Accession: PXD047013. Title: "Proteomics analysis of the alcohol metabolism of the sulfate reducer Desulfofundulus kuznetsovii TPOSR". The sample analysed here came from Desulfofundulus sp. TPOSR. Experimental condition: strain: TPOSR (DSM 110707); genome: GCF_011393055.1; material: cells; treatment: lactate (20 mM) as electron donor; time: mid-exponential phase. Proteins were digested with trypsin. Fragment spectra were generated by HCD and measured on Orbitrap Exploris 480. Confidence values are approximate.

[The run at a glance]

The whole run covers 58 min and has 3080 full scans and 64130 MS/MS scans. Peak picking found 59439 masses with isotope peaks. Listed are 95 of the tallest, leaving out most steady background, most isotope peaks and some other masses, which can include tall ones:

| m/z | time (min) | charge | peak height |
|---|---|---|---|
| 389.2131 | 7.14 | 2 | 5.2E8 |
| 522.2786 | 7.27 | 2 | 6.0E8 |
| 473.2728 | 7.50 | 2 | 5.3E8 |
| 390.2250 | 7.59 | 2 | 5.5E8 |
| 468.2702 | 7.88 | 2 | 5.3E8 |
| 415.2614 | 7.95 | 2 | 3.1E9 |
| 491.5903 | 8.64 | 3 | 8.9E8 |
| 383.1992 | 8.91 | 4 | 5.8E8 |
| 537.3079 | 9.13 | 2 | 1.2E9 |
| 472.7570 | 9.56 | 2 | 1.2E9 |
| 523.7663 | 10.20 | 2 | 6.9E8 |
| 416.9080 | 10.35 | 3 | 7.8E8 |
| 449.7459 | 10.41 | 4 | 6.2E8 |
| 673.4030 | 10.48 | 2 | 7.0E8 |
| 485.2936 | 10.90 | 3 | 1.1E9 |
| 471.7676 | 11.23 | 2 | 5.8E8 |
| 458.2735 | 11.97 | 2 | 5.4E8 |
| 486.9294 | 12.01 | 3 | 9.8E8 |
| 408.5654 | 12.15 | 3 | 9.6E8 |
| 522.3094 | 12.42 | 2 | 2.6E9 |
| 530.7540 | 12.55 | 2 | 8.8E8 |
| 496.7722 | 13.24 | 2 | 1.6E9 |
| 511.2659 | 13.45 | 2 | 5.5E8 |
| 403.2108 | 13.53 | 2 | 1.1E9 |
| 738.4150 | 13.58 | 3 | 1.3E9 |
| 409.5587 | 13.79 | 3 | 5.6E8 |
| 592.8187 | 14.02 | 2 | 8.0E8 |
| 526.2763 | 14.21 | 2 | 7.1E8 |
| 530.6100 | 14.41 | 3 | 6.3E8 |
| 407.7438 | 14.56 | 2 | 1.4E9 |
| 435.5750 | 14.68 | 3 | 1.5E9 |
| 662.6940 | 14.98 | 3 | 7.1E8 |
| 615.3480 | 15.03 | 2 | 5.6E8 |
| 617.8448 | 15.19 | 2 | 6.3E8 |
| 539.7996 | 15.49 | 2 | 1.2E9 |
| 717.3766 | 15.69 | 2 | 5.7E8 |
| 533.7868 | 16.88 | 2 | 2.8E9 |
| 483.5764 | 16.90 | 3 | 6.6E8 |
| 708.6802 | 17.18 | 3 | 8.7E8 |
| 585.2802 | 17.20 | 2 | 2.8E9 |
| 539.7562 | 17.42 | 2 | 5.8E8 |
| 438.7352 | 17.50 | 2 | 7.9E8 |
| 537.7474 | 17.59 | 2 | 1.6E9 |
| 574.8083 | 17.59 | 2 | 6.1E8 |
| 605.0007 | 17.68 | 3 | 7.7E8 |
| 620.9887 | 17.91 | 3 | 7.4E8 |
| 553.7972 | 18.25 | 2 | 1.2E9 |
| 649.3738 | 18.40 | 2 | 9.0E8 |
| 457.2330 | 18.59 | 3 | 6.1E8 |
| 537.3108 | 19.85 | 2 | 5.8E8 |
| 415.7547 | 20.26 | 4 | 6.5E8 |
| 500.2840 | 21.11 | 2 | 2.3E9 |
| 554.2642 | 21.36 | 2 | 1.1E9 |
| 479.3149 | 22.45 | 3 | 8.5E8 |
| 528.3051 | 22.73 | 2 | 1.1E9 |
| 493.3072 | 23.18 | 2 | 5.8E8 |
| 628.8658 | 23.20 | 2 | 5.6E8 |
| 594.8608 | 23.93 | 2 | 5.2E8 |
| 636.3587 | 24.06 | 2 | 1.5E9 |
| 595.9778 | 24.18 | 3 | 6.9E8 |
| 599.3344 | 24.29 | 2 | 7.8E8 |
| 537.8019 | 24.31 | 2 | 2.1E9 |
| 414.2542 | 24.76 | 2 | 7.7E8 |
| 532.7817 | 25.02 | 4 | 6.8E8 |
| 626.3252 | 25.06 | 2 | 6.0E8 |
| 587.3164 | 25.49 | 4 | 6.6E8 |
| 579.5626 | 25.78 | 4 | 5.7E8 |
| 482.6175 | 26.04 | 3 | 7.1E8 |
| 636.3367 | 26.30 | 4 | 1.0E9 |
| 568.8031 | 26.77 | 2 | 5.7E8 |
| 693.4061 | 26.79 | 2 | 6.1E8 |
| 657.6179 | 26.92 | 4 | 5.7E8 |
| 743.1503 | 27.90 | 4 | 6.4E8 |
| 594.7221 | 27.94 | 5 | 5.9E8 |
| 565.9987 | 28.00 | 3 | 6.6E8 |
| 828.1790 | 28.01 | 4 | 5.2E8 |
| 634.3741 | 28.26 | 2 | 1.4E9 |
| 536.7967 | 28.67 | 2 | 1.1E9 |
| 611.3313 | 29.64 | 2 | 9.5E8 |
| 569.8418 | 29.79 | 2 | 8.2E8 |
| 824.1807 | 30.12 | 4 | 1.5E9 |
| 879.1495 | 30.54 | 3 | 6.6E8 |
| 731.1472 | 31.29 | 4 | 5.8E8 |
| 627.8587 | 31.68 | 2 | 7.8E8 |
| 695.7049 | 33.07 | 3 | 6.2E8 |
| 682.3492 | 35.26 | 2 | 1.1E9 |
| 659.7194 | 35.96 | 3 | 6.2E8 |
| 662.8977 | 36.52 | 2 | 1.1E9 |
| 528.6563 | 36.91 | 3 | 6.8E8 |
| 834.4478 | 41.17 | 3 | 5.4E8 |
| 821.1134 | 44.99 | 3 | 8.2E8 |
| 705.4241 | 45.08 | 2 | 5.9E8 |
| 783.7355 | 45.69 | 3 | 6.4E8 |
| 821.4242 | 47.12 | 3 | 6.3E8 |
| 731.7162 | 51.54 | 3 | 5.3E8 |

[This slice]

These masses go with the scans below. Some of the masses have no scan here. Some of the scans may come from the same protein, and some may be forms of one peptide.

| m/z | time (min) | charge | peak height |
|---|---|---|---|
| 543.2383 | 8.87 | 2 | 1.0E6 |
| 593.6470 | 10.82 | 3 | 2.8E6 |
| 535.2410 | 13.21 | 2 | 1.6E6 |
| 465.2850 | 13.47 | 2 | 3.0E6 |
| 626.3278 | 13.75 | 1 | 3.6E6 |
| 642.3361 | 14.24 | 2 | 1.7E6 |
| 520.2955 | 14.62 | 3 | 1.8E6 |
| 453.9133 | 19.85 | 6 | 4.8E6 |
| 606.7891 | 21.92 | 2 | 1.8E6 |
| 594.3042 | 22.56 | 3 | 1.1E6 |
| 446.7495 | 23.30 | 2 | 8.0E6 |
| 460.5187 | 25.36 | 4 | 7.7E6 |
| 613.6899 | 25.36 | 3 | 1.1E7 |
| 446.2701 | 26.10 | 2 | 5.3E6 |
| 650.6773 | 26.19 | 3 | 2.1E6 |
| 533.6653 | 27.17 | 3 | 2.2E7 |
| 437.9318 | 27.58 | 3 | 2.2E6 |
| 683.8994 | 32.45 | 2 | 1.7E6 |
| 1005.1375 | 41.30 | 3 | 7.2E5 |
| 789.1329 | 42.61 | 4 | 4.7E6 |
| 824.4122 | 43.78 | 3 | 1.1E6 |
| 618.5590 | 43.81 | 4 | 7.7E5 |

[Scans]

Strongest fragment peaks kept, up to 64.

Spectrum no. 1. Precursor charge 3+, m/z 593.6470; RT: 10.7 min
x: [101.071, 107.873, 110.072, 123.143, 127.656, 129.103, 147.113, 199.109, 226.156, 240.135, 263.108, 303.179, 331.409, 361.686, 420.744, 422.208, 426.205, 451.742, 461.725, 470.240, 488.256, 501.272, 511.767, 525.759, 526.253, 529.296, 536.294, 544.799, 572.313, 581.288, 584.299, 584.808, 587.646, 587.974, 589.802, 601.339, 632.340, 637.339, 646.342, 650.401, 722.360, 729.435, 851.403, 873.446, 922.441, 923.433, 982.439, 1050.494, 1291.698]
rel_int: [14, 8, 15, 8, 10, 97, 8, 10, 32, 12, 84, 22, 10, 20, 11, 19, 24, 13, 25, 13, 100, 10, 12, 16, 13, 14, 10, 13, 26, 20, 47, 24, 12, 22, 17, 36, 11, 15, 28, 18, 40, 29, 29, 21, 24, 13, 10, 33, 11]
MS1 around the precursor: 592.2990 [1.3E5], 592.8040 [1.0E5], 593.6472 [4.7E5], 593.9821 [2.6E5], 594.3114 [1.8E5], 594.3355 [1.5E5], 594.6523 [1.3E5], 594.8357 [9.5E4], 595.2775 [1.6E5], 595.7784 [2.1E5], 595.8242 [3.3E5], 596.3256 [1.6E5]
What it could be:
  LRHEADEAQKIPKPM(ox) (prob. 0.99)
Ions assigned:
| m/z | ion |
|---|---|
| 101.071 | imm(Q) |
| 110.072 | imm(H) |
| 199.109 | y(2)-CH4SO |
| 226.156 | internal-PK |
| 263.108 | y(2) |
| 361.686 | b(6) 2+ |
| 426.205 | b(7) 2+ |
| 461.725 | b(8) 2+ |
| 488.256 | y(4) |
| 525.759 | b(9) 2+ |
| 529.296 | y(9) 2+ |
| 536.294 | b(4) |
| 572.313 | parent-CH4SO 3+ |
| 581.288 | b(10)-NH3 2+ |
| 587.646 | parent-H2O 3+ |
| 587.974 | parent-NH3 3+ |
| 589.802 | b(10) 2+ |
| 601.339 | y(5) |
| 637.339 | b(11)-H2O 2+ |
| 646.342 | b(11) 2+ |
| 722.360 | b(6) |
| 729.435 | y(6) |
| 851.403 | b(7) |
| 922.441 | b(8) |
| 1050.494 | b(9) |

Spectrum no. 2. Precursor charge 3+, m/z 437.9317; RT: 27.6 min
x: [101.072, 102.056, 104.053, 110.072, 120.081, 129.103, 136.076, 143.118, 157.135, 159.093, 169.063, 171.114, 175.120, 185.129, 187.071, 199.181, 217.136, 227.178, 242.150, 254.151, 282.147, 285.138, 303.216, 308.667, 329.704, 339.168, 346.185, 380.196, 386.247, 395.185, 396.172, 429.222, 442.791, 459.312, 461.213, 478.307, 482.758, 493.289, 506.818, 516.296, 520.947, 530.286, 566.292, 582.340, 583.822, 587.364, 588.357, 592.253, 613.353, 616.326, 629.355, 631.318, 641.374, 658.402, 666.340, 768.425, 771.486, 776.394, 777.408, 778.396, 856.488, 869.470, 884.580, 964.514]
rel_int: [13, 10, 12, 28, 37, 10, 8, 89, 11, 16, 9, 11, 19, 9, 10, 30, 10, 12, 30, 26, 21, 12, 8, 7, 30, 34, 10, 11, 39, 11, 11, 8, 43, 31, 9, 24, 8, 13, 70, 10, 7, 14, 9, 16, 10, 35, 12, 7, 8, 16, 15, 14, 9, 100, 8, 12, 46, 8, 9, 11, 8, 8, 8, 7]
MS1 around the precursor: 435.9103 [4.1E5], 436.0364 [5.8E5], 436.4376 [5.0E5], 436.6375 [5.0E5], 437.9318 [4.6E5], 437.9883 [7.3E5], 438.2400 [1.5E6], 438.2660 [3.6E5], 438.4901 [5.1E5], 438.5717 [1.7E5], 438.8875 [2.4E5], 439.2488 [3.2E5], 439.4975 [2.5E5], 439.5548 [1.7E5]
What it could be:
  EGIGALLAQGVKR (prob. 0.99)
Ions assigned:
| m/z | ion |
|---|---|
| 101.072 | imm(Q) |
| 102.056 | a(1) |
| 143.118 | internal-GI-CO |
| 157.135 | internal-AL-CO |
| 169.063 | b(2)-H2O |
| 171.114 | internal-GI |
| 175.120 | y(1) |
| 185.129 | internal-AL |
| 187.071 | b(2) |
| 199.181 | internal-LL-CO |
| 227.178 | internal-LL |
| 242.150 | internal-IGA |
| 282.147 | b(3)-H2O |
| 303.216 | y(2) |
| 329.704 | y(6) 2+ |
| 339.168 | b(4)-H2O |
| 386.247 | y(7) 2+ |
| 442.791 | y(8) 2+ |
| 478.307 | y(9) 2+ |
| 506.818 | y(10) 2+ |
| 587.364 | y(5) |
| 641.374 | y(6)-NH3 |
| 658.402 | y(6) |
| 771.486 | y(7) |

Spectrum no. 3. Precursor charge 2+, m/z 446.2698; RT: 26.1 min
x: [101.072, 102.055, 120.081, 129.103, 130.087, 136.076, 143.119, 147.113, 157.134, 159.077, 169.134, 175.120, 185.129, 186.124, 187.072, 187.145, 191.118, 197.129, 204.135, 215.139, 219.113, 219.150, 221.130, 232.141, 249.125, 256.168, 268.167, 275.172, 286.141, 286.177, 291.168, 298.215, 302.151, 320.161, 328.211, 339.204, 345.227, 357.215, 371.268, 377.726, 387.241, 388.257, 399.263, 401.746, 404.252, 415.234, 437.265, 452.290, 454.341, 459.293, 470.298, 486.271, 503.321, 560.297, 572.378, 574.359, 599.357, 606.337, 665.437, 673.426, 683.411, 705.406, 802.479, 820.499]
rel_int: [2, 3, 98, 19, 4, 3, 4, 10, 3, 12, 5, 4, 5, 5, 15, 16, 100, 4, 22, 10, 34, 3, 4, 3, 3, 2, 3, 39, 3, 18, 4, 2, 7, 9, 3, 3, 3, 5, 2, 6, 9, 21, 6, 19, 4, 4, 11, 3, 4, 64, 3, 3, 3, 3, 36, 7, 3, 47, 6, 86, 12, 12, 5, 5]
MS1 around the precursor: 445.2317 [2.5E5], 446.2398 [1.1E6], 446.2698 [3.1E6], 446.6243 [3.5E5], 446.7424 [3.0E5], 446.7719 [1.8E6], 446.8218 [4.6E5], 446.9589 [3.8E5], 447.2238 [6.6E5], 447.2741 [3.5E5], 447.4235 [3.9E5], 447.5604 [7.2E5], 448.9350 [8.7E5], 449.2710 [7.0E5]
What it could be:
  AFTIAIAGK (prob. 0.99)
Ions assigned:
| m/z | ion |
|---|---|
| 120.081 | imm(F) |
| 129.103 | y(1)-H2O |
| 130.087 | y(1)-NH3 |
| 147.113 | y(1) |
| 157.134 | internal-IA-CO |
| 185.129 | internal-IA |
| 186.124 | y(2)-H2O |
| 187.145 | internal-TI-CO |
| 191.118 | a(2) |
| 197.129 | internal-TI-H2O |
| 204.135 | y(2) |
| 215.139 | internal-TI |
| 219.113 | b(2) |
| 221.130 | internal-FT-CO |
| 249.125 | internal-FT |
| 256.168 | internal-AIA |
| 268.167 | internal-TIA-H2O |
| 275.172 | y(3) |
| 286.177 | internal-TIA |
| 298.215 | internal-IAI |
| 302.151 | b(3)-H2O |
| 320.161 | b(3) |
| 328.211 | y(7)-H2O 2+ |
| 388.257 | y(4) |
| 399.263 | internal-TIAI |
| 401.746 | y(8)-H2O 2+ |
| 415.234 | b(4)-H2O |
| 437.265 | parent-H2O 2+ |
| 459.293 | y(5) |
| 486.271 | b(5)-H2O |
| 572.378 | y(6) |
| 599.357 | b(6)-H2O |
| 673.426 | y(7) |
| 802.479 | y(8)-H2O |
| 820.499 | y(8) |
Likely also present: KVIIPGGVAVLSGK/3 at m/z 446.62, with y(3) 291.168, y(4) 404.252, b(4) 454.341, y(5) 503.321, y(6) 574.359, b(7) 665.437

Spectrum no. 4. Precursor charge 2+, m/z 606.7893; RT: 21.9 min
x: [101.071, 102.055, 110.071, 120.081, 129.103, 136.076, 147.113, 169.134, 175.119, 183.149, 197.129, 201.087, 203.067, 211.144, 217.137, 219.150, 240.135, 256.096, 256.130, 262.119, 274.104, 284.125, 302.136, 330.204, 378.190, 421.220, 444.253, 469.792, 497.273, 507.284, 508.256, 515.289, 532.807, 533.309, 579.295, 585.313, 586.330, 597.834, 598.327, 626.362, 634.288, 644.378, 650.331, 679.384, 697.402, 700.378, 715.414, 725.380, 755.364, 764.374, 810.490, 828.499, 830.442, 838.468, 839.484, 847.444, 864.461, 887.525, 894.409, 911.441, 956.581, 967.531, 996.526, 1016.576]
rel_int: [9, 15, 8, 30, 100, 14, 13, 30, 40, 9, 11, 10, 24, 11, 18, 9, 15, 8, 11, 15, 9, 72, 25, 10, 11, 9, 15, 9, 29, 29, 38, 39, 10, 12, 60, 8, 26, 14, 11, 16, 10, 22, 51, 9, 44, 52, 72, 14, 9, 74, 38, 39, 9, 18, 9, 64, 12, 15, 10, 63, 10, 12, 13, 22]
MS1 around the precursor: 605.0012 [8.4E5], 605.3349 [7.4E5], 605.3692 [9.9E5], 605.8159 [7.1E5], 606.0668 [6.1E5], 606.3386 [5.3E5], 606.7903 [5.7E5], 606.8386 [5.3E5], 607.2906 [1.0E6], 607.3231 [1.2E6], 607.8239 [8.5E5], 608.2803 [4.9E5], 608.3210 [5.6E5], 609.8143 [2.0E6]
What it could be:
  DSVFNAASVM(ox)R (prob. 0.99)
Ions assigned:
| m/z | ion |
|---|---|
| 120.081 | imm(F) |
| 175.119 | y(1) |
| 203.067 | b(2) |
| 284.125 | b(3)-H2O |
| 302.136 | b(3) |
| 421.220 | y(3) |
| 508.256 | y(4) |
| 579.295 | y(5) |
| 586.330 | y(6)-CH4SO |
| 634.288 | b(6) |
| 650.331 | y(6) |
| 700.378 | y(7)-CH4SO |
| 764.374 | y(7) |
| 847.444 | y(8)-CH4SO |
| 894.409 | y(8)-NH3 |
| 911.441 | y(8) |

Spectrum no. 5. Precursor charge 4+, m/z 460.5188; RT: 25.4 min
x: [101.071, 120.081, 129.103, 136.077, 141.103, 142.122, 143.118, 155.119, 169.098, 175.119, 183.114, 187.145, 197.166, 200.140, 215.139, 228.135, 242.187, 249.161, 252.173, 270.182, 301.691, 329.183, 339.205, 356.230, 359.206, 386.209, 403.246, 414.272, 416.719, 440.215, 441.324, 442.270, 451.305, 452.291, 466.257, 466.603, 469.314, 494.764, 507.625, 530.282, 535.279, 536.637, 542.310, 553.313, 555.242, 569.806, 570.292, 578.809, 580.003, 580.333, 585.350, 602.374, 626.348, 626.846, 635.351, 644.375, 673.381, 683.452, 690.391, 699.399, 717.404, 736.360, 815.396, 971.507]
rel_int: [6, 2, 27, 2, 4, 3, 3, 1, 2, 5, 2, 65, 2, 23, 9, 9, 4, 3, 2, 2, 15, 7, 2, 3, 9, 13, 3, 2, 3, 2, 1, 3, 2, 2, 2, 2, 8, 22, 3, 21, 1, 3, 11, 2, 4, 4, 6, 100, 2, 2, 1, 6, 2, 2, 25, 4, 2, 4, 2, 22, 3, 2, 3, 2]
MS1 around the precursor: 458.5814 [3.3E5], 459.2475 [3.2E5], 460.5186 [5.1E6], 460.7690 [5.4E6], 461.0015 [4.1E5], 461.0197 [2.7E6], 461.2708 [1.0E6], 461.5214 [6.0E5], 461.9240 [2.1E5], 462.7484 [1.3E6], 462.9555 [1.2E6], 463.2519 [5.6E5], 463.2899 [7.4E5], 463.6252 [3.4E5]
What it could be:
  TINIKIPAGVDDGTRLR (prob. 0.99)
Ions assigned:
| m/z | ion |
|---|---|
| 141.103 | internal-PA-CO |
| 169.098 | internal-PA |
| 175.119 | y(1) |
| 187.145 | a(2) |
| 200.140 | internal-IN-CO |
| 215.139 | b(2) |
| 228.135 | internal-IN |
| 242.187 | internal-IK |
| 301.691 | y(5) 2+ |
| 329.183 | b(3) |
| 339.205 | internal-IPAG |
| 356.230 | internal-NIK |
| 359.206 | y(6) 2+ |
| 386.209 | y(11) 3+ |
| 414.272 | a(4) |
| 416.719 | y(7) 2+ |
| 440.215 | internal-PAGVD |
| 442.270 | b(4) |
| 466.257 | y(8) 2+ |
| 466.603 | y(13) 3+ |
| 469.314 | internal-INIK |
| 494.764 | y(9) 2+ |
| 530.282 | y(10) 2+ |
| 542.310 | y(15) 3+ |
| 553.313 | b(11)-NH3 2+ |
| 555.242 | internal-PAGVDD |
| 569.806 | y(11)-H2O 2+ |
| 570.292 | y(11)-NH3 2+ |
| 578.809 | y(11) 2+ |
| 580.003 | y(16) 3+ |
| 580.333 | y(16) 3+ isotope |
| 585.350 | y(5)-NH3 |
| 602.374 | y(5) |
| 626.348 | y(12)-H2O 2+ |
| 626.846 | y(12)-H2O 2+ isotope |
| 635.351 | y(12) 2+ |
| 683.452 | b(6) |
| 690.391 | y(13)-H2O 2+ |
| 699.399 | y(13) 2+ |
| 717.404 | y(6) |
| 815.396 | y(7)-NH3 |

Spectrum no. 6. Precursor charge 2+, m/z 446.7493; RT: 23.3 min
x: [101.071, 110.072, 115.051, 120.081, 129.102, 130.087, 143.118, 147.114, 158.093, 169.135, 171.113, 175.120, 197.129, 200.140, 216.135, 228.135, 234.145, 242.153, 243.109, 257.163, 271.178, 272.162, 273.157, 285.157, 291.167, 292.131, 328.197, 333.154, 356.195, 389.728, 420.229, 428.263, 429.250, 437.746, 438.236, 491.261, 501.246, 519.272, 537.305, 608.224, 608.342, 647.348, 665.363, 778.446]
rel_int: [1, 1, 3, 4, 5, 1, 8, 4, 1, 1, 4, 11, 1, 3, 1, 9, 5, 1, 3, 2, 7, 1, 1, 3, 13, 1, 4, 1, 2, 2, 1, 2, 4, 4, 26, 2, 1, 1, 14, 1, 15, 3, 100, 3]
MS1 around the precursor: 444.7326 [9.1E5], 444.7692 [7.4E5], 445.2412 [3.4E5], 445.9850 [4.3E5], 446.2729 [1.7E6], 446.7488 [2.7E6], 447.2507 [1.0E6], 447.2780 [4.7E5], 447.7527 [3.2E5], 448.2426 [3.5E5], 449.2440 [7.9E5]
What it could be:
  GGIGAVFGSK (prob. 0.99)
Ions assigned:
| m/z | ion |
|---|---|
| 115.051 | b(2) |
| 120.081 | imm(F) |
| 129.102 | y(1)-H2O |
| 130.087 | y(1)-NH3 |
| 143.118 | internal-GI-CO |
| 147.114 | y(1) |
| 171.113 | internal-GI |
| 200.140 | a(3) |
| 216.135 | y(2)-H2O |
| 228.135 | b(3) |
| 234.145 | y(2) |
| 242.153 | internal-IGA |
| 257.163 | a(4) |
| 273.157 | y(3)-H2O |
| 285.157 | b(4) |
| 291.167 | y(3) |
| 292.131 | internal-FGS |
| 328.197 | a(5) |
| 356.195 | b(5) |
| 389.728 | y(8) 2+ |
| 420.229 | y(4)-H2O |
| 437.746 | parent-H2O 2+ |
| 438.236 | y(4) |
| 537.305 | y(5) |
| 608.342 | y(6) |
| 647.348 | y(7)-H2O |
| 665.363 | y(7) |
| 778.446 | y(8) |

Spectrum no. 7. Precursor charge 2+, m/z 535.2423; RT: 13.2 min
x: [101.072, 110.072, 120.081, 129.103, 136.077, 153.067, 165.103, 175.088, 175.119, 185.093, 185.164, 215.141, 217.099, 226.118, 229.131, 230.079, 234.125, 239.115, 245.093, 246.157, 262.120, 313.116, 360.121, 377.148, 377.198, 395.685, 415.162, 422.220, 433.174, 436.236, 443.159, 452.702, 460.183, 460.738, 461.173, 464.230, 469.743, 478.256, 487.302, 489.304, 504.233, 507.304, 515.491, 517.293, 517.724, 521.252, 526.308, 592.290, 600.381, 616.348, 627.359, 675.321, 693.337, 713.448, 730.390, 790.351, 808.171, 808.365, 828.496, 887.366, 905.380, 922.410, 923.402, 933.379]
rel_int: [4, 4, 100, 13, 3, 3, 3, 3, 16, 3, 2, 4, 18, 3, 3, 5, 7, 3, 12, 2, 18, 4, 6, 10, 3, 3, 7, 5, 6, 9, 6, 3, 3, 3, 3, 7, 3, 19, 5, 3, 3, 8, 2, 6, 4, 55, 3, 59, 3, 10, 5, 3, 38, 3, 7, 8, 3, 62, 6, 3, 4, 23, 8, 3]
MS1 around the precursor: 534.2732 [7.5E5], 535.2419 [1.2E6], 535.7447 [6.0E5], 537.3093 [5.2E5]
What it could be:
  FNDTAGSMAR (prob. 0.99)
Ions assigned:
| m/z | ion |
|---|---|
| 120.081 | imm(F) |
| 175.119 | y(1) |
| 229.131 | y(2)-NH3 |
| 230.079 | internal-ND |
| 234.125 | a(2) |
| 245.093 | b(2)-NH3 |
| 246.157 | y(2) |
| 262.120 | b(2) |
| 360.121 | b(3)-NH3 |
| 377.148 | b(3) |
| 377.198 | y(3) |
| 395.685 | y(8)-H2O 2+ |
| 452.702 | y(9)-H2O 2+ |
| 460.183 | b(4)-H2O |
| 461.173 | b(4)-NH3 |
| 464.230 | y(4) |
| 521.252 | y(5) |
| 592.290 | y(6) |
| 675.321 | y(7)-H2O |
| 693.337 | y(7) |
| 790.351 | y(8)-H2O |
| 808.365 | y(8) |
| 905.380 | y(9)-NH3 |
| 922.410 | y(9) |

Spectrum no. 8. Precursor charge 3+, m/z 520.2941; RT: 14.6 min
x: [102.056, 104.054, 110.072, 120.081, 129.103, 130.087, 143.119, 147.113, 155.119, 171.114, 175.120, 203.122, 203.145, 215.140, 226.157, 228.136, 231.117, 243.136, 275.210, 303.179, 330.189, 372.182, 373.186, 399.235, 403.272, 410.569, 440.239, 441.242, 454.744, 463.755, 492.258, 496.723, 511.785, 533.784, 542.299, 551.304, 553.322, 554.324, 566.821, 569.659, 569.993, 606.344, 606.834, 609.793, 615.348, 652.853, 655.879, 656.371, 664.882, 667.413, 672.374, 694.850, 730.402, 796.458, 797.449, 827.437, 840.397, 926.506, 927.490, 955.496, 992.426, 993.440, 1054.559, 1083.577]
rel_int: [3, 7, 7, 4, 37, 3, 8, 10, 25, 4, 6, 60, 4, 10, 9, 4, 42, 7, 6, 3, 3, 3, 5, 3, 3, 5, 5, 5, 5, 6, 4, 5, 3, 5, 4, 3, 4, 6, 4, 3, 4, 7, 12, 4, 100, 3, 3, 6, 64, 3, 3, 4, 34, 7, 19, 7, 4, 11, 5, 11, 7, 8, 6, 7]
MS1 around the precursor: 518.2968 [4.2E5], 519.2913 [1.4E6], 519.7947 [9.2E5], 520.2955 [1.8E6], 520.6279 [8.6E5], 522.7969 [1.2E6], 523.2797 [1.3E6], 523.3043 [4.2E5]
What it could be:
  VMVPTRLTEEQKK (prob. 0.99)
Ions assigned:
| m/z | ion |
|---|---|
| 102.056 | imm(E) |
| 104.054 | imm(M) |
| 129.103 | y(1)-H2O |
| 130.087 | y(1)-NH3 |
| 147.113 | y(1) |
| 203.122 | a(2) |
| 215.140 | internal-LT |
| 231.117 | b(2) |
| 275.210 | y(2) |
| 330.189 | b(3) |
| 373.186 | y(6)-NH3 2+ |
| 399.235 | b(7) 2+ |
| 403.272 | y(3) |
| 410.569 | y(10) 3+ |
| 566.821 | y(9) 2+ |
| 606.344 | y(10)-H2O 2+ |
| 606.834 | y(10)-NH3 2+ |
| 615.348 | y(10) 2+ |
| 655.879 | y(11)-H2O 2+ |
| 656.371 | y(11)-NH3 2+ |
| 664.882 | y(11) 2+ |
| 730.402 | y(12) 2+ |

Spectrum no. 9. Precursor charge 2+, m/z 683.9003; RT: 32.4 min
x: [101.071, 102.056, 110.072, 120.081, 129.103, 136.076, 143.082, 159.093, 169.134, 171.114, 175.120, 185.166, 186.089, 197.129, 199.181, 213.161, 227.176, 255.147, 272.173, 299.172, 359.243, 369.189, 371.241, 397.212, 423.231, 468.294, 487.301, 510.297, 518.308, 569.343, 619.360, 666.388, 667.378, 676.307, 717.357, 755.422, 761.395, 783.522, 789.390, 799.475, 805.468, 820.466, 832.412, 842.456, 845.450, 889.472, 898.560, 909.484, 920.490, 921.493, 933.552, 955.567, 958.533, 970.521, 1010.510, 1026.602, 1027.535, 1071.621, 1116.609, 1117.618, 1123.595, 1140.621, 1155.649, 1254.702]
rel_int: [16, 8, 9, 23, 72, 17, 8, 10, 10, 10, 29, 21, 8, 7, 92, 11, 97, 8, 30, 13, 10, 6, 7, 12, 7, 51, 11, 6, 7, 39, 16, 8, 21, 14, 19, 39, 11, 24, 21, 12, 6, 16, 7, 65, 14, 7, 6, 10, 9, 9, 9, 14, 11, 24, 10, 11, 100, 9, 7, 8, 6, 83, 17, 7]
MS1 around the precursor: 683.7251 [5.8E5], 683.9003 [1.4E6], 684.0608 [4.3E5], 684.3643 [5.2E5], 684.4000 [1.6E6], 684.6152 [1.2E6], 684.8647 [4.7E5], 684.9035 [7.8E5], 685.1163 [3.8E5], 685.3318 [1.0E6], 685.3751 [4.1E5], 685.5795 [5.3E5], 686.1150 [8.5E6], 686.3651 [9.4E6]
What it could be:
  ILLGQSWTPVPR (prob. 0.99)
Ions assigned:
| m/z | ion |
|---|---|
| 101.071 | imm(Q) |
| 159.093 | imm(W) |
| 169.134 | internal-PV-CO |
| 171.114 | internal-LG |
| 175.120 | y(1) |
| 186.089 | internal-GQ |
| 197.129 | internal-PV |
| 199.181 | a(2) |
| 227.176 | b(2) |
| 255.147 | y(2)-NH3 |
| 272.173 | y(2) |
| 299.172 | internal-LGQ |
| 371.241 | y(3) |
| 468.294 | y(4) |
| 569.343 | y(5) |
| 755.422 | y(6) |
| 842.456 | y(7) |
| 970.521 | y(8) |
| 1010.510 | y(9)-NH3 |
| 1027.535 | y(9) |
| 1123.595 | y(10)-NH3 |
| 1140.621 | y(10) |
Likely also present: RPDGSYIKFDENAAVIIKDDKSPR/4 at m/z 684.36, with b(3) 369.189, y(4) 487.301, b(6) 676.307, y(6) 717.357, b(7) 789.390, y(7) 845.450, y(8) 958.533, y(9) 1071.621

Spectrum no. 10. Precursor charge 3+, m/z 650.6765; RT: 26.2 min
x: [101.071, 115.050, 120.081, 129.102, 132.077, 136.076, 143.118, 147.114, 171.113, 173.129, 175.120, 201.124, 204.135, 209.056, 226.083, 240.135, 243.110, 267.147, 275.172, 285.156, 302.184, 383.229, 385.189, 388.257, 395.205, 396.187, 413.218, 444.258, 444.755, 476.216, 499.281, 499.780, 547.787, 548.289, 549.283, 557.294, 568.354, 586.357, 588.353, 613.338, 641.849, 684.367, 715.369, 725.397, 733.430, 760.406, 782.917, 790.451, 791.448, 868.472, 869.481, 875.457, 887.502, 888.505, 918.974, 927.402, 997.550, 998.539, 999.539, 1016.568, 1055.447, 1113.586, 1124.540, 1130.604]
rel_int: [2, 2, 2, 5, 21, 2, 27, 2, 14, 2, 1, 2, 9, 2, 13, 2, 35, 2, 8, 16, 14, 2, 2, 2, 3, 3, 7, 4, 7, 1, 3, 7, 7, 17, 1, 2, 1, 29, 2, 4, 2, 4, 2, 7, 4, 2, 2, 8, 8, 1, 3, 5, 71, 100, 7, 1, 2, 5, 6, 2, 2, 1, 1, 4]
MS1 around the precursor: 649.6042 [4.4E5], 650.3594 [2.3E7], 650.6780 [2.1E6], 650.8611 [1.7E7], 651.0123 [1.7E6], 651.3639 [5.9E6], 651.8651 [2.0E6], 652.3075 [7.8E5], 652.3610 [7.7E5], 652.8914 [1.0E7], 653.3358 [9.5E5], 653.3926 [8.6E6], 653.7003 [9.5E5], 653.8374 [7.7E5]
What it could be:
  LSGENPAGVEKGFFDKVR (prob. 0.90)
Ions assigned:
| m/z | ion |
|---|---|
| 120.081 | imm(F) |
| 173.129 | a(2) |
| 175.120 | y(1) |
| 201.124 | b(2) |
| 240.135 | b(3)-H2O |
| 725.397 | y(13) 2+ |
| 868.472 | y(7) |
| 875.457 | y(16) 2+ |
| 918.974 | y(17) 2+ |
Likely also present: GINQPGFPTLAGK/2 at m/z 650.36, with y(1) 147.114, b(2) 171.113, y(2) 204.135, y(3) 275.172, b(3) 285.156, y(4) 388.257, b(4) 413.218, y(6) 586.357, y(7) 733.430, y(8) 790.451, y(9) 887.502

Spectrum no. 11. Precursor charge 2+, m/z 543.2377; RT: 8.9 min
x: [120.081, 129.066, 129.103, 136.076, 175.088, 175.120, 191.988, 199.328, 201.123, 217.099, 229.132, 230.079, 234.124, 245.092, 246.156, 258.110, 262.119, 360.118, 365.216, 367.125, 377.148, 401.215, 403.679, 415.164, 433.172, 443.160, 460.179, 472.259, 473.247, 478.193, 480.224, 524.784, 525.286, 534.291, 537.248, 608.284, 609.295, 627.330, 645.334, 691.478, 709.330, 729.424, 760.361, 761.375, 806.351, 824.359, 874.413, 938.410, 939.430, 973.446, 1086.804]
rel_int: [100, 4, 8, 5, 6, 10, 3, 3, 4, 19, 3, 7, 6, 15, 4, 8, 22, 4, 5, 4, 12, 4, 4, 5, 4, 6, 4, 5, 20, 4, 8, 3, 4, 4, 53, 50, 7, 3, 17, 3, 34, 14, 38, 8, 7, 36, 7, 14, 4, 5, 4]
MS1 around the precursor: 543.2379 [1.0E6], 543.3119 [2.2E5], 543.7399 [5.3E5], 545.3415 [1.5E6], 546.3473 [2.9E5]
Compared with scan 7, the neutral mass is about 15.99 Da heavier. The peaks in common include that scan's b(2), b(3), y(1) and y(2). Shifted by that mass: that scan's y(4) to 480.224, y(5) to 537.248, y(6) to 608.284, y(7) to 709.330, y(8) to 824.359.
What it could be:
  FNDTAGSM(ox)AR (prob. 0.99)
Ions assigned:
| m/z | ion |
|---|---|
| 120.081 | imm(F) |
| 129.066 | internal-AG |
| 175.120 | y(1) |
| 229.132 | y(2)-NH3 |
| 230.079 | internal-ND |
| 234.124 | a(2) |
| 245.092 | b(2)-NH3 |
| 246.156 | y(2) |
| 262.119 | b(2) |
| 360.118 | b(3)-NH3 |
| 377.148 | b(3) |
| 403.679 | y(8)-H2O 2+ |
| 460.179 | b(4)-H2O |
| 473.247 | y(5)-CH4SO |
| 478.193 | b(4) |
| 480.224 | y(4) |
| 537.248 | y(5) |
| 608.284 | y(6) |
| 645.334 | y(7)-CH4SO |
| 709.330 | y(7) |
| 760.361 | y(8)-CH4SO |
| 806.351 | y(8)-H2O |
| 824.359 | y(8) |
| 938.410 | y(9) |

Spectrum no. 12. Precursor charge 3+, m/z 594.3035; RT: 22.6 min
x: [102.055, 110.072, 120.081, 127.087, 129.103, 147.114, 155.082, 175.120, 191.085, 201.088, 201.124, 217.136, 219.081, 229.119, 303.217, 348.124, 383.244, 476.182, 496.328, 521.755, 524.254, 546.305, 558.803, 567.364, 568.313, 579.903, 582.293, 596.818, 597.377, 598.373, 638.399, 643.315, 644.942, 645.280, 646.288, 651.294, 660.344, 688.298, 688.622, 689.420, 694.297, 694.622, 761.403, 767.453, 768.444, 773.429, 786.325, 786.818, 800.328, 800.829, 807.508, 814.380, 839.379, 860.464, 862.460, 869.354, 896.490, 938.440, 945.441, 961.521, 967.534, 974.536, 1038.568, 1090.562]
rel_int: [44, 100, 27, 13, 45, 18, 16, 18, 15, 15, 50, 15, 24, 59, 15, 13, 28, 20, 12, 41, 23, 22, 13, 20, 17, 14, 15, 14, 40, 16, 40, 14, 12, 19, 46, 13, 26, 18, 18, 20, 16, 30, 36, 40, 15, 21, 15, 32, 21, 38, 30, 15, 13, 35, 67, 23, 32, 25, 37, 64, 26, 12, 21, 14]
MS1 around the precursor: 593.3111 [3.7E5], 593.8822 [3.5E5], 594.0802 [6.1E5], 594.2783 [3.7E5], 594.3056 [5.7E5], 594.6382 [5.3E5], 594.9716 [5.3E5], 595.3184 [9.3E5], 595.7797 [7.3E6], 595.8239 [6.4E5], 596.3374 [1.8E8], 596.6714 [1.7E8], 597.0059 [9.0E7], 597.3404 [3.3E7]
What it could be:
  M(ox)AEQLGPAAEEAAIHVK (prob. 0.99)
Ions assigned:
| m/z | ion |
|---|---|
| 102.055 | imm(E) |
| 110.072 | imm(H) |
| 129.103 | y(1)-H2O |
| 147.114 | y(1) |
| 155.082 | b(2)-CH4SO |
| 191.085 | a(2) |
| 219.081 | b(2) |
| 348.124 | b(3) |
| 383.244 | y(3) |
| 476.182 | b(4) |
| 496.328 | y(4) |
| 567.364 | y(5) |
| 568.313 | y(11) 2+ |
| 582.293 | b(6)-CH4SO |
| 596.818 | y(12) 2+ |
| 638.399 | y(6) |
| 646.288 | b(6) |
| 767.453 | y(7) |
| 814.380 | b(8) |
| 896.490 | y(8) |
| 967.534 | y(9) |
| 1038.568 | y(10) |

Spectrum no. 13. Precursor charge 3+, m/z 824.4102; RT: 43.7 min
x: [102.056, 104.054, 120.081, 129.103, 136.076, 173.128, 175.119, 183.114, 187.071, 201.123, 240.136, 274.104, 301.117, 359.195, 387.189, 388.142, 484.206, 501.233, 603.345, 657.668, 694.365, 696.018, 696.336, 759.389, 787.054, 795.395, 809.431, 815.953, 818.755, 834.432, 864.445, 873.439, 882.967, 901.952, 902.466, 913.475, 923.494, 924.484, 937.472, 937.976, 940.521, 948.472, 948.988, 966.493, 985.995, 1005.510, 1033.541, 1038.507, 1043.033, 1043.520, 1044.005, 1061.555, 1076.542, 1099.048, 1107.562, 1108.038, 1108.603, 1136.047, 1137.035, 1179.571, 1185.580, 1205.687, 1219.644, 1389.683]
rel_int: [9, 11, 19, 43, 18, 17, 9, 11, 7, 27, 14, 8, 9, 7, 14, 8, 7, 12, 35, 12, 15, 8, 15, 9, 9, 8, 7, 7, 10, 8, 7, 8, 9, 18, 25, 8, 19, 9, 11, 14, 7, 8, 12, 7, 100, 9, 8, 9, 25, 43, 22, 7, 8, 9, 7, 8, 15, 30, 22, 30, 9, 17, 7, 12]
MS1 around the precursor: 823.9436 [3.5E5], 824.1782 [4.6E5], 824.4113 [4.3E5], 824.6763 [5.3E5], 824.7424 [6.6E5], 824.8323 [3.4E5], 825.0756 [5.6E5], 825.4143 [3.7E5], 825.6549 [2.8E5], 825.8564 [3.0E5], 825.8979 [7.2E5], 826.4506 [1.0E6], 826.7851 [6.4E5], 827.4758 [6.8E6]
Relative to scan 10, this peptide measures about 521.20 Da heavier. Shared peaks include scan 10's b(2). Shifted by that mass, divided by the ion's charge: that scan's y(7) to 1389.683 (y(12) here), y(13) 2+ to 985.995 (y(18) 2+ here), y(16) 2+ to 1136.047 (y(21) 2+ here), y(17) 2+ to 1179.571 (y(22) 2+ here).
What it could be:
  LSGENPAGVEKGFFDKVRDAFMG (prob. 0.99)
Ions assigned:
| m/z | ion |
|---|---|
| 102.056 | imm(E) |
| 104.054 | imm(M) |
| 120.081 | imm(F) |
| 173.128 | a(2) |
| 183.114 | b(2)-H2O |
| 187.071 | internal-GE |
| 201.123 | b(2) |
| 240.136 | b(3)-H2O |
| 274.104 | internal-SGE |
| 301.117 | internal-GEN |
| 359.195 | a(4) |
| 387.189 | b(4) |
| 484.206 | b(5)-NH3 |
| 501.233 | b(5) |
| 759.389 | y(13) 2+ |
| 795.395 | y(7) |
| 864.445 | y(15)-H2O 2+ |
| 873.439 | y(15) 2+ |
| 901.952 | y(16) 2+ |
| 923.494 | y(8) |
| 937.472 | y(17) 2+ |
| 937.976 | y(17) 2+ isotope |
| 966.493 | b(18) 2+ |
| 985.995 | y(18) 2+ |
| 1038.507 | y(9) |
| 1043.033 | y(19) 2+ |
| 1136.047 | y(21) 2+ |
| 1179.571 | y(22) 2+ |
| 1185.580 | y(10) |
| 1389.683 | y(12) |

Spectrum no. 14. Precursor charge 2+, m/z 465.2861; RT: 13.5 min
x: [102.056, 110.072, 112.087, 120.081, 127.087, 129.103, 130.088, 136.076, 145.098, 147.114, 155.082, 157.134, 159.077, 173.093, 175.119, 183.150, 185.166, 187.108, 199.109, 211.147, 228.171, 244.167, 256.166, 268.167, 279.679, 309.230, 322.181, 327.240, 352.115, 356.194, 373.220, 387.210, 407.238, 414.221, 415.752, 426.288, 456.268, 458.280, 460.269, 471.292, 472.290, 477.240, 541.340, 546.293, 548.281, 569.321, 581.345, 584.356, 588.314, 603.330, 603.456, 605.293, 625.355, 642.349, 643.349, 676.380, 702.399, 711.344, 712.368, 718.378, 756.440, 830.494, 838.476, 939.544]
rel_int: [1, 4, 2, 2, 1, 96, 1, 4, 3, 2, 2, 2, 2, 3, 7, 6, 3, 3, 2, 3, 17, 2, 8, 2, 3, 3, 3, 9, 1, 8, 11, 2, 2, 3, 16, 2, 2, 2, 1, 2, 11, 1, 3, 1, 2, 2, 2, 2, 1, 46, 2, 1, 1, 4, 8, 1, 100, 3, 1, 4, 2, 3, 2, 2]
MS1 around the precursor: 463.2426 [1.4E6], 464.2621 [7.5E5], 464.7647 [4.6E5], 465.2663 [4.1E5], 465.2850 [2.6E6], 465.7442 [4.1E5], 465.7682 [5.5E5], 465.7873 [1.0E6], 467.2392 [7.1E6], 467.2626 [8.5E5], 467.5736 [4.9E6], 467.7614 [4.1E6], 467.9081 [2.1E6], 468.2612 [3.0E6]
What it could be:
  VKVMVPTR (prob. 0.99)
Ions assigned:
| m/z | ion |
|---|---|
| 112.087 | imm(R-NH3) |
| 175.119 | y(1) |
| 199.109 | internal-PT |
| 211.147 | b(2)-NH3 |
| 228.171 | b(2) |
| 309.230 | b(3)-H2O |
| 327.240 | b(3) |
| 356.194 | y(3)-NH3 |
| 373.220 | y(3) |
| 407.238 | y(7)-NH3 2+ |
| 415.752 | y(7) 2+ |
| 458.280 | b(4) |
| 472.290 | y(4) |
| 603.330 | y(5) |
| 702.399 | y(6) |
| 830.494 | y(7) |

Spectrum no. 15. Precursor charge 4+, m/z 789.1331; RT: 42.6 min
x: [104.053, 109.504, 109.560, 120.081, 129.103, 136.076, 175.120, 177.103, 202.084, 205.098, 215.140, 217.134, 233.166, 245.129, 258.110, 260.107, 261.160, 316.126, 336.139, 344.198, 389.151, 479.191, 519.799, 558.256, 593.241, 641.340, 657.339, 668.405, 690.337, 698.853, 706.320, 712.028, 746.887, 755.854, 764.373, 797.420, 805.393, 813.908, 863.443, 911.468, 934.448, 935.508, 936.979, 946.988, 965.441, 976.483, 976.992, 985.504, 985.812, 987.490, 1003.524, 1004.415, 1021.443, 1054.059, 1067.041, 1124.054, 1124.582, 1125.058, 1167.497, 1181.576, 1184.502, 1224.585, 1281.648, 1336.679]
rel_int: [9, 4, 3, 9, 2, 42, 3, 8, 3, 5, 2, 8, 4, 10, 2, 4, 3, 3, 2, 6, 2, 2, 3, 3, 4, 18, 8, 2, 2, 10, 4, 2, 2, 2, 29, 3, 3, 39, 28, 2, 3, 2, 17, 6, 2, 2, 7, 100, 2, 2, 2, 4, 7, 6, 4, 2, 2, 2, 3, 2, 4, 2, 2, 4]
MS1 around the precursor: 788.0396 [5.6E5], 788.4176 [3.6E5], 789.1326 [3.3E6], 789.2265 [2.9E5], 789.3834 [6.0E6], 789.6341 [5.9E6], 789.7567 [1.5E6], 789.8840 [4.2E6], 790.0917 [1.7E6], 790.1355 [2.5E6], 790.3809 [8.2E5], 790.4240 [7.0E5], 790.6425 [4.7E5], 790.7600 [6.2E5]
What it could be:
  GFMQELSNNYPFVVMDNEAGLEHLSRR (prob. 0.99)
Ions assigned:
| m/z | ion |
|---|---|
| 104.053 | imm(M) |
| 120.081 | imm(F) |
| 136.076 | imm(Y) |
| 175.120 | y(1) |
| 177.103 | a(2) |
| 202.084 | internal-SN |
| 205.098 | b(2) |
| 217.134 | internal-PF-CO |
| 245.129 | internal-PF |
| 258.110 | internal-QE |
| 260.107 | internal-MQ |
| 316.126 | internal-SNN |
| 336.139 | b(3) |
| 344.198 | internal-PFV |
| 389.151 | internal-MQE |
| 479.191 | internal-SNNY |
| 519.799 | y(9) 2+ |
| 593.241 | b(5) |
| 641.340 | y(11) 2+ |
| 657.339 | y(17) 3+ |
| 668.405 | y(5) |
| 690.337 | y(12)-NH3 2+ |
| 698.853 | y(12) 2+ |
| 706.320 | b(6) |
| 755.854 | y(13)-NH3 2+ |
| 764.373 | y(13) 2+ |
| 805.393 | y(14)-NH3 2+ |
| 813.908 | y(14) 2+ |
| 863.443 | y(15) 2+ |
| 936.979 | y(16) 2+ |
| 976.992 | y(17)-NH3 2+ |
| 985.504 | y(17) 2+ |
| 1004.415 | b(9)-NH3 |
| 1021.443 | b(9) |
| 1067.041 | y(18) 2+ |
| 1124.054 | y(19) 2+ |
| 1167.497 | b(10)-NH3 |
| 1184.502 | b(10) |
| 1224.585 | y(21) 2+ |

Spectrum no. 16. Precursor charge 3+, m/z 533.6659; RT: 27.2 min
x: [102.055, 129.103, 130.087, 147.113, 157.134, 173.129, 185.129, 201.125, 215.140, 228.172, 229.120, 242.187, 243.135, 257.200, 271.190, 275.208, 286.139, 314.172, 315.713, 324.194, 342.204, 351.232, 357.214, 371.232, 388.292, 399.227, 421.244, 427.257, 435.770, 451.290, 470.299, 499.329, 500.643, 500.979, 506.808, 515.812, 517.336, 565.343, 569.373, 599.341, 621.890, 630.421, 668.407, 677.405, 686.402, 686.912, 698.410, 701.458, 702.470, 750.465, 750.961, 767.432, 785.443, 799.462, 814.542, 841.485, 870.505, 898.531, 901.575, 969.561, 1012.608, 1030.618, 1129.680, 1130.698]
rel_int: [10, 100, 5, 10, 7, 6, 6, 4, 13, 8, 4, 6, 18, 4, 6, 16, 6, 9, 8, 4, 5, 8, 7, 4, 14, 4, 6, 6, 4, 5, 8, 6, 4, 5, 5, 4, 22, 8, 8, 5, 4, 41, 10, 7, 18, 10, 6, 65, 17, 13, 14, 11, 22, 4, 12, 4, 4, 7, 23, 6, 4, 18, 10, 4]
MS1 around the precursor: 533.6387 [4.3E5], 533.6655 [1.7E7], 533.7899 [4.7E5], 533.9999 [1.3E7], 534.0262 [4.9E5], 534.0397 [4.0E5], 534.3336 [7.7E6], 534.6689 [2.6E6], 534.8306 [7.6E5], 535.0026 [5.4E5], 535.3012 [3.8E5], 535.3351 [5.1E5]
What it could be:
  VKELVESLALEIKK (prob. 0.99)
Ions assigned:
| m/z | ion |
|---|---|
| 102.055 | imm(E) |
| 129.103 | y(1)-H2O |
| 130.087 | y(1)-NH3 |
| 147.113 | y(1) |
| 157.134 | internal-LA-CO |
| 173.129 | internal-SL-CO |
| 185.129 | internal-LA |
| 201.125 | internal-SL |
| 215.140 | internal-EL-CO |
| 228.172 | b(2) |
| 229.120 | internal-VE |
| 242.187 | internal-IK |
| 243.135 | internal-EL |
| 257.200 | y(2)-H2O |
| 275.208 | y(2) |
| 314.172 | internal-ALE |
| 315.713 | y(5) 2+ |
| 324.194 | internal-ELV-H2O |
| 342.204 | internal-ELV |
| 351.232 | y(6) 2+ |
| 357.214 | b(3) |
| 371.232 | internal-KEL |
| 388.292 | y(3) |
| 427.257 | internal-LALE |
| 451.290 | y(8) 2+ |
| 470.299 | b(4) |
| 499.329 | y(4)-H2O |
| 500.643 | y(13) 3+ |
| 500.979 | y(13) 3+ isotope |
| 506.808 | y(9)-H2O 2+ |
| 515.812 | y(9) 2+ |
| 517.336 | y(4) |
| 565.343 | y(10) 2+ |
| 569.373 | b(5) |
| 621.890 | y(11) 2+ |
| 630.421 | y(5) |
| 677.405 | y(12)-H2O 2+ |
| 698.410 | b(6) |
| 701.458 | y(6) |
| 750.465 | y(13) 2+ |
| 750.961 | y(13) 2+ isotope |
| 767.432 | b(7)-H2O |
| 785.443 | b(7) |
| 814.542 | y(7) |
| 898.531 | b(8) |
| 901.575 | y(8) |
| 969.561 | b(9) |
| 1012.608 | y(9)-H2O |
| 1030.618 | y(9) |
| 1129.680 | y(10) |

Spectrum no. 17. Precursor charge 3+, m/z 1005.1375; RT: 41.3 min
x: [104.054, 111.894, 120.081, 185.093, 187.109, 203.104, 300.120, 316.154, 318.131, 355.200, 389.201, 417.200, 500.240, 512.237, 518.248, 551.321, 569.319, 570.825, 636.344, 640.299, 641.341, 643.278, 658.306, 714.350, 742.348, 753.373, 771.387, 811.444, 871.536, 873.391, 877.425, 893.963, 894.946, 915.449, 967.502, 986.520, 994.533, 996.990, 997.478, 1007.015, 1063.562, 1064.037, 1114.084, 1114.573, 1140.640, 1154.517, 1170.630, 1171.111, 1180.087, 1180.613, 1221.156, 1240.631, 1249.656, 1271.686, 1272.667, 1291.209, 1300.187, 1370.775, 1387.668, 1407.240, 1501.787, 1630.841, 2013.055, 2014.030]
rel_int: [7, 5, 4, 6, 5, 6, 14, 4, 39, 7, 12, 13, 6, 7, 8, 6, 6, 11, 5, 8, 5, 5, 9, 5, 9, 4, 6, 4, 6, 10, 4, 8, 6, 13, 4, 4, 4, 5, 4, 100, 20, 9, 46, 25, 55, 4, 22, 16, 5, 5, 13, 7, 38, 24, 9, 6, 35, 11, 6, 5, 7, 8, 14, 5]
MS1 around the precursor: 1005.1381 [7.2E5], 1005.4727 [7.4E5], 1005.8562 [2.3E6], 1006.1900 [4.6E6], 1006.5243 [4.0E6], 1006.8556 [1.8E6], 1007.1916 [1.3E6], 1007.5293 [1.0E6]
Relative to scan 15, this peptide measures about 140.11 Da lighter. Shifted by that mass, divided by the ion's charge: scan 15's y(17) 2+ to 915.449 (y(16) 2+ here), y(18) 2+ to 996.990 (y(17) 2+ here), y(21) 2+ to 1154.517 (y(20) 2+ here).
What it could be:
  GFMQELSNNYPFVVM(ox)DNEAGLEHLSR (prob. 0.60)
Ions assigned:
| m/z | ion |
|---|---|
| 104.054 | imm(M) |
| 120.081 | imm(F) |
| 318.131 | b(3)-H2O |
| 641.341 | y(5) |
| 811.444 | y(7) |
| 915.449 | y(16) 2+ |
| 996.990 | y(17) 2+ |
| 1154.517 | y(20) 2+ |
Likely also present: TTDVTGTITLPEGVEMVMPGDNVRLEIK/3 at m/z 1005.85, with b(2) 203.104, b(4) 417.200, b(5) 518.248, y(7) 871.536, y(10) 1140.640, y(11) 1271.686, y(13) 1501.787, y(14) 1630.841

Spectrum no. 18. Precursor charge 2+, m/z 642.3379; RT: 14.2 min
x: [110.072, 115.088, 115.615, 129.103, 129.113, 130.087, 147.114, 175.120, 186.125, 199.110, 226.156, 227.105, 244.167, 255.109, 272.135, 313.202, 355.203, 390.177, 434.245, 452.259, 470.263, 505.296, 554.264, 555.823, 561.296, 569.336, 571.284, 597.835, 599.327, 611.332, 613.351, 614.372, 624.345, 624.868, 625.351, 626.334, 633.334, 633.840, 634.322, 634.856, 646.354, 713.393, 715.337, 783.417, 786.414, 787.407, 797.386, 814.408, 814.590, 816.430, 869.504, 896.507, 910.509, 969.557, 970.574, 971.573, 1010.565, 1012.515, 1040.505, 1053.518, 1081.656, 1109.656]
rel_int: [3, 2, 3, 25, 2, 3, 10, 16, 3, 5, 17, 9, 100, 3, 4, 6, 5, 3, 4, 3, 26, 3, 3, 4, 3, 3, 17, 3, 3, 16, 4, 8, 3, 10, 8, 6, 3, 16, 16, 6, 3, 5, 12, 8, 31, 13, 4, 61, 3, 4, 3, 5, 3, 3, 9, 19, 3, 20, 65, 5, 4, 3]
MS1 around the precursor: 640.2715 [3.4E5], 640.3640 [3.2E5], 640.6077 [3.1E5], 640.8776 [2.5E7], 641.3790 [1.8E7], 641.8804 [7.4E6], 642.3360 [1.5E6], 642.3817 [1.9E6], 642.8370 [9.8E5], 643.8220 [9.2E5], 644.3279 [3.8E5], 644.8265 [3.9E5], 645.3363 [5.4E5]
What it could be:
  RDLADSGVPEPK (prob. 0.99)
Ions assigned:
| m/z | ion |
|---|---|
| 129.103 | y(1)-H2O |
| 129.113 | a(1) |
| 130.087 | y(1)-NH3 |
| 147.114 | y(1) |
| 199.110 | internal-PE-CO |
| 226.156 | y(2)-H2O |
| 227.105 | internal-PE |
| 244.167 | y(2) |
| 255.109 | b(2)-NH3 |
| 272.135 | b(2) |
| 355.203 | y(3)-H2O |
| 452.259 | y(4)-H2O |
| 470.263 | y(4) |
| 554.264 | b(5)-NH3 |
| 569.336 | y(5) |
| 571.284 | b(5) |
| 633.334 | parent-H2O 2+ |
| 713.393 | y(7) |
| 715.337 | b(7) |
| 786.414 | a(8) |
| 797.386 | b(8)-NH3 |
| 814.408 | b(8) |
| 1012.515 | y(10) |
| 1040.505 | b(10) |

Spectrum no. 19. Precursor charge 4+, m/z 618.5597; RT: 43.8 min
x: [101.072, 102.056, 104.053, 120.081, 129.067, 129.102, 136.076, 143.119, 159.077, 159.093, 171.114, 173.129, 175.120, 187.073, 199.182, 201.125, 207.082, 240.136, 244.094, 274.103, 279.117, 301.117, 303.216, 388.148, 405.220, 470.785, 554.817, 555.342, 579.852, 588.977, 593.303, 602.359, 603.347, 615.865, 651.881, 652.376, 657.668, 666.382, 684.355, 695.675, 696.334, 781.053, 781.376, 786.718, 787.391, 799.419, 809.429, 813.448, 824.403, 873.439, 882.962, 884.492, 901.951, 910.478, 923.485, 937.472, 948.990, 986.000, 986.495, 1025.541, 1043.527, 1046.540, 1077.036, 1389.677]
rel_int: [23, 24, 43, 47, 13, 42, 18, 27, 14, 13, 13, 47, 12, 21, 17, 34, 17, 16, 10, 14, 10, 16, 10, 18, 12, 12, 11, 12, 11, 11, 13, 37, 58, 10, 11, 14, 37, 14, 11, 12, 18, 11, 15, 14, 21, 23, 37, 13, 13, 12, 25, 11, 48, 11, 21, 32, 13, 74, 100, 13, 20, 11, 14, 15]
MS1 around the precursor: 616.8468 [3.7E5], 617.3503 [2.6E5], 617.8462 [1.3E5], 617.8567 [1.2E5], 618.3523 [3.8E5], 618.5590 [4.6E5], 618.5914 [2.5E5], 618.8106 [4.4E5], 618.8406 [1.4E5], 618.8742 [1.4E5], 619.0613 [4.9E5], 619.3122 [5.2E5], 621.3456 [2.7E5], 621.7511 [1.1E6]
Same neutral mass as scan 13, at another charge and at about the same time. The peaks in common include that scan's b(2), y(8), y(12), y(15) 2+, y(16) 2+, y(17) 2+ and y(18) 2+.
What it could be:
  LSGENPAGVEKGFFDKVRDAFMG (prob. 0.90)
Ions assigned:
| m/z | ion |
|---|---|
| 102.056 | imm(E) |
| 104.053 | imm(M) |
| 120.081 | imm(F) |
| 173.129 | a(2) |
| 201.125 | b(2) |
| 207.082 | y(2) |
| 240.136 | b(3)-H2O |
| 274.103 | internal-SGE |
| 301.117 | internal-GEN |
| 388.148 | internal-SGEN |
| 593.303 | y(10) 2+ |
| 657.668 | y(18) 3+ |
| 695.675 | y(19) 3+ |
| 786.718 | y(22) 3+ |
| 873.439 | y(15) 2+ |
| 901.951 | y(16) 2+ |
| 923.485 | y(8) |
| 937.472 | y(17) 2+ |
| 986.000 | y(18) 2+ |
| 986.495 | y(18) 2+ isotope |
| 1389.677 | y(12) |

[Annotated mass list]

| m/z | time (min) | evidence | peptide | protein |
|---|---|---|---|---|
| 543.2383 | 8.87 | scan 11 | FNDTAGSM(ox)AR | endopeptidase La (A0A1M6D3Z8) |
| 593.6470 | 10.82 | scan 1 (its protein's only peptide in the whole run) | LRHEADEAQKIPKPM(ox) | Uncharacterized protein (A0A1M6DG44) (rests on one peptide) |
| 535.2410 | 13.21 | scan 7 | FNDTAGSMAR | endopeptidase La (A0A1M6D3Z8) |
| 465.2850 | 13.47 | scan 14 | VKVMVPTR | dnaJ |
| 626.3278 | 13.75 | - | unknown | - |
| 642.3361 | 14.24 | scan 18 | RDLADSGVPEPK | endopeptidase La (A0A1M6D3Z8) |
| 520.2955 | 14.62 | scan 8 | VMVPTRLTEEQKK | dnaJ |
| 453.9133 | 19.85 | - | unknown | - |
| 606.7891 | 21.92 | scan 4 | DSVFNAASVM(ox)R | endopeptidase La (A0A1M6D3Z8) |
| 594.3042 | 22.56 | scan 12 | M(ox)AEQLGPAAEEAAIHVK | Aldehyde:ferredoxin oxidoreductase (A0A1M6F8R4) |
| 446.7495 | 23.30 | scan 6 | GGIGAVFGSK | Aldehyde:ferredoxin oxidoreductase (A0A1M6F8R4) |
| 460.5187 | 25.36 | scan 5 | TINIKIPAGVDDGTRLR | dnaJ |
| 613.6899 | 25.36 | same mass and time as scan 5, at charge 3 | TINIKIPAGVDDGTRLR | dnaJ |
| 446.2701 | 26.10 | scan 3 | AFTIAIAGK | CO dehydrogenase maturation factor (A0A1M6DN92) |
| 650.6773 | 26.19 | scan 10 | LSGENPAGVEKGFFDKVR | dnaJ |
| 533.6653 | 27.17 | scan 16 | VKELVESLALEIKK | CO dehydrogenase maturation factor (A0A1M6DN92) |
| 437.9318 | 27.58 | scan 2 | EGIGALLAQGVKR | Aldehyde:ferredoxin oxidoreductase (A0A1M6F8R4) |
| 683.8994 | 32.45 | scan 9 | ILLGQSWTPVPR | Phosphoenolpyruvate-protein phosphotransferase (A0A1M6J0X3) |
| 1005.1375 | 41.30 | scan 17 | GFMQELSNNYPFVVM(ox)DNEAGLEHLSR (uncertain) | CO dehydrogenase maturation factor (A0A1M6DN92), if the peptide is right |
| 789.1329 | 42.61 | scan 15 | GFMQELSNNYPFVVMDNEAGLEHLSRR | CO dehydrogenase maturation factor (A0A1M6DN92) |
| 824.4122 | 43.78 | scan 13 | LSGENPAGVEKGFFDKVRDAFMG | dnaJ |
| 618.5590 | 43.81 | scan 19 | LSGENPAGVEKGFFDKVRDAFMG | dnaJ |

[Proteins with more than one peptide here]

- Scans 2, 6 and 12: 3 peptides of Aldehyde:ferredoxin oxidoreductase (SAMN02745219_01404, A0A1M6F8R4, Desulfofundulus thermosubterraneus). These scans cover residues 188-197 and 395-424 of its 627 residues.
- Scans 3, 15 and 16: 3 peptides of CO dehydrogenase maturation factor (SAMN02745219_00978, A0A1M6DN92, Desulfofundulus thermosubterraneus). These scans cover residues 2-10, 118-144 and 169-182 of its 252 residues. Scan 17 may belong here too.
- Scans 4, 7, 11 and 18: 3 peptides of endopeptidase La (SAMN02745219_00817, A0A1M6D3Z8, Desulfofundulus thermosubterraneus). These scans cover residues 269-280 and 501-521 of its 637 residues.
- Scans 5, 8, 10, 13, 14 and 19: 5 peptides of Chaperone protein DnaJ (dnaJ, A0A1M6AB14, Desulfofundulus thermosubterraneus). These scans cover residues 220-236, 334-348 and 356-378 of its 378 residues.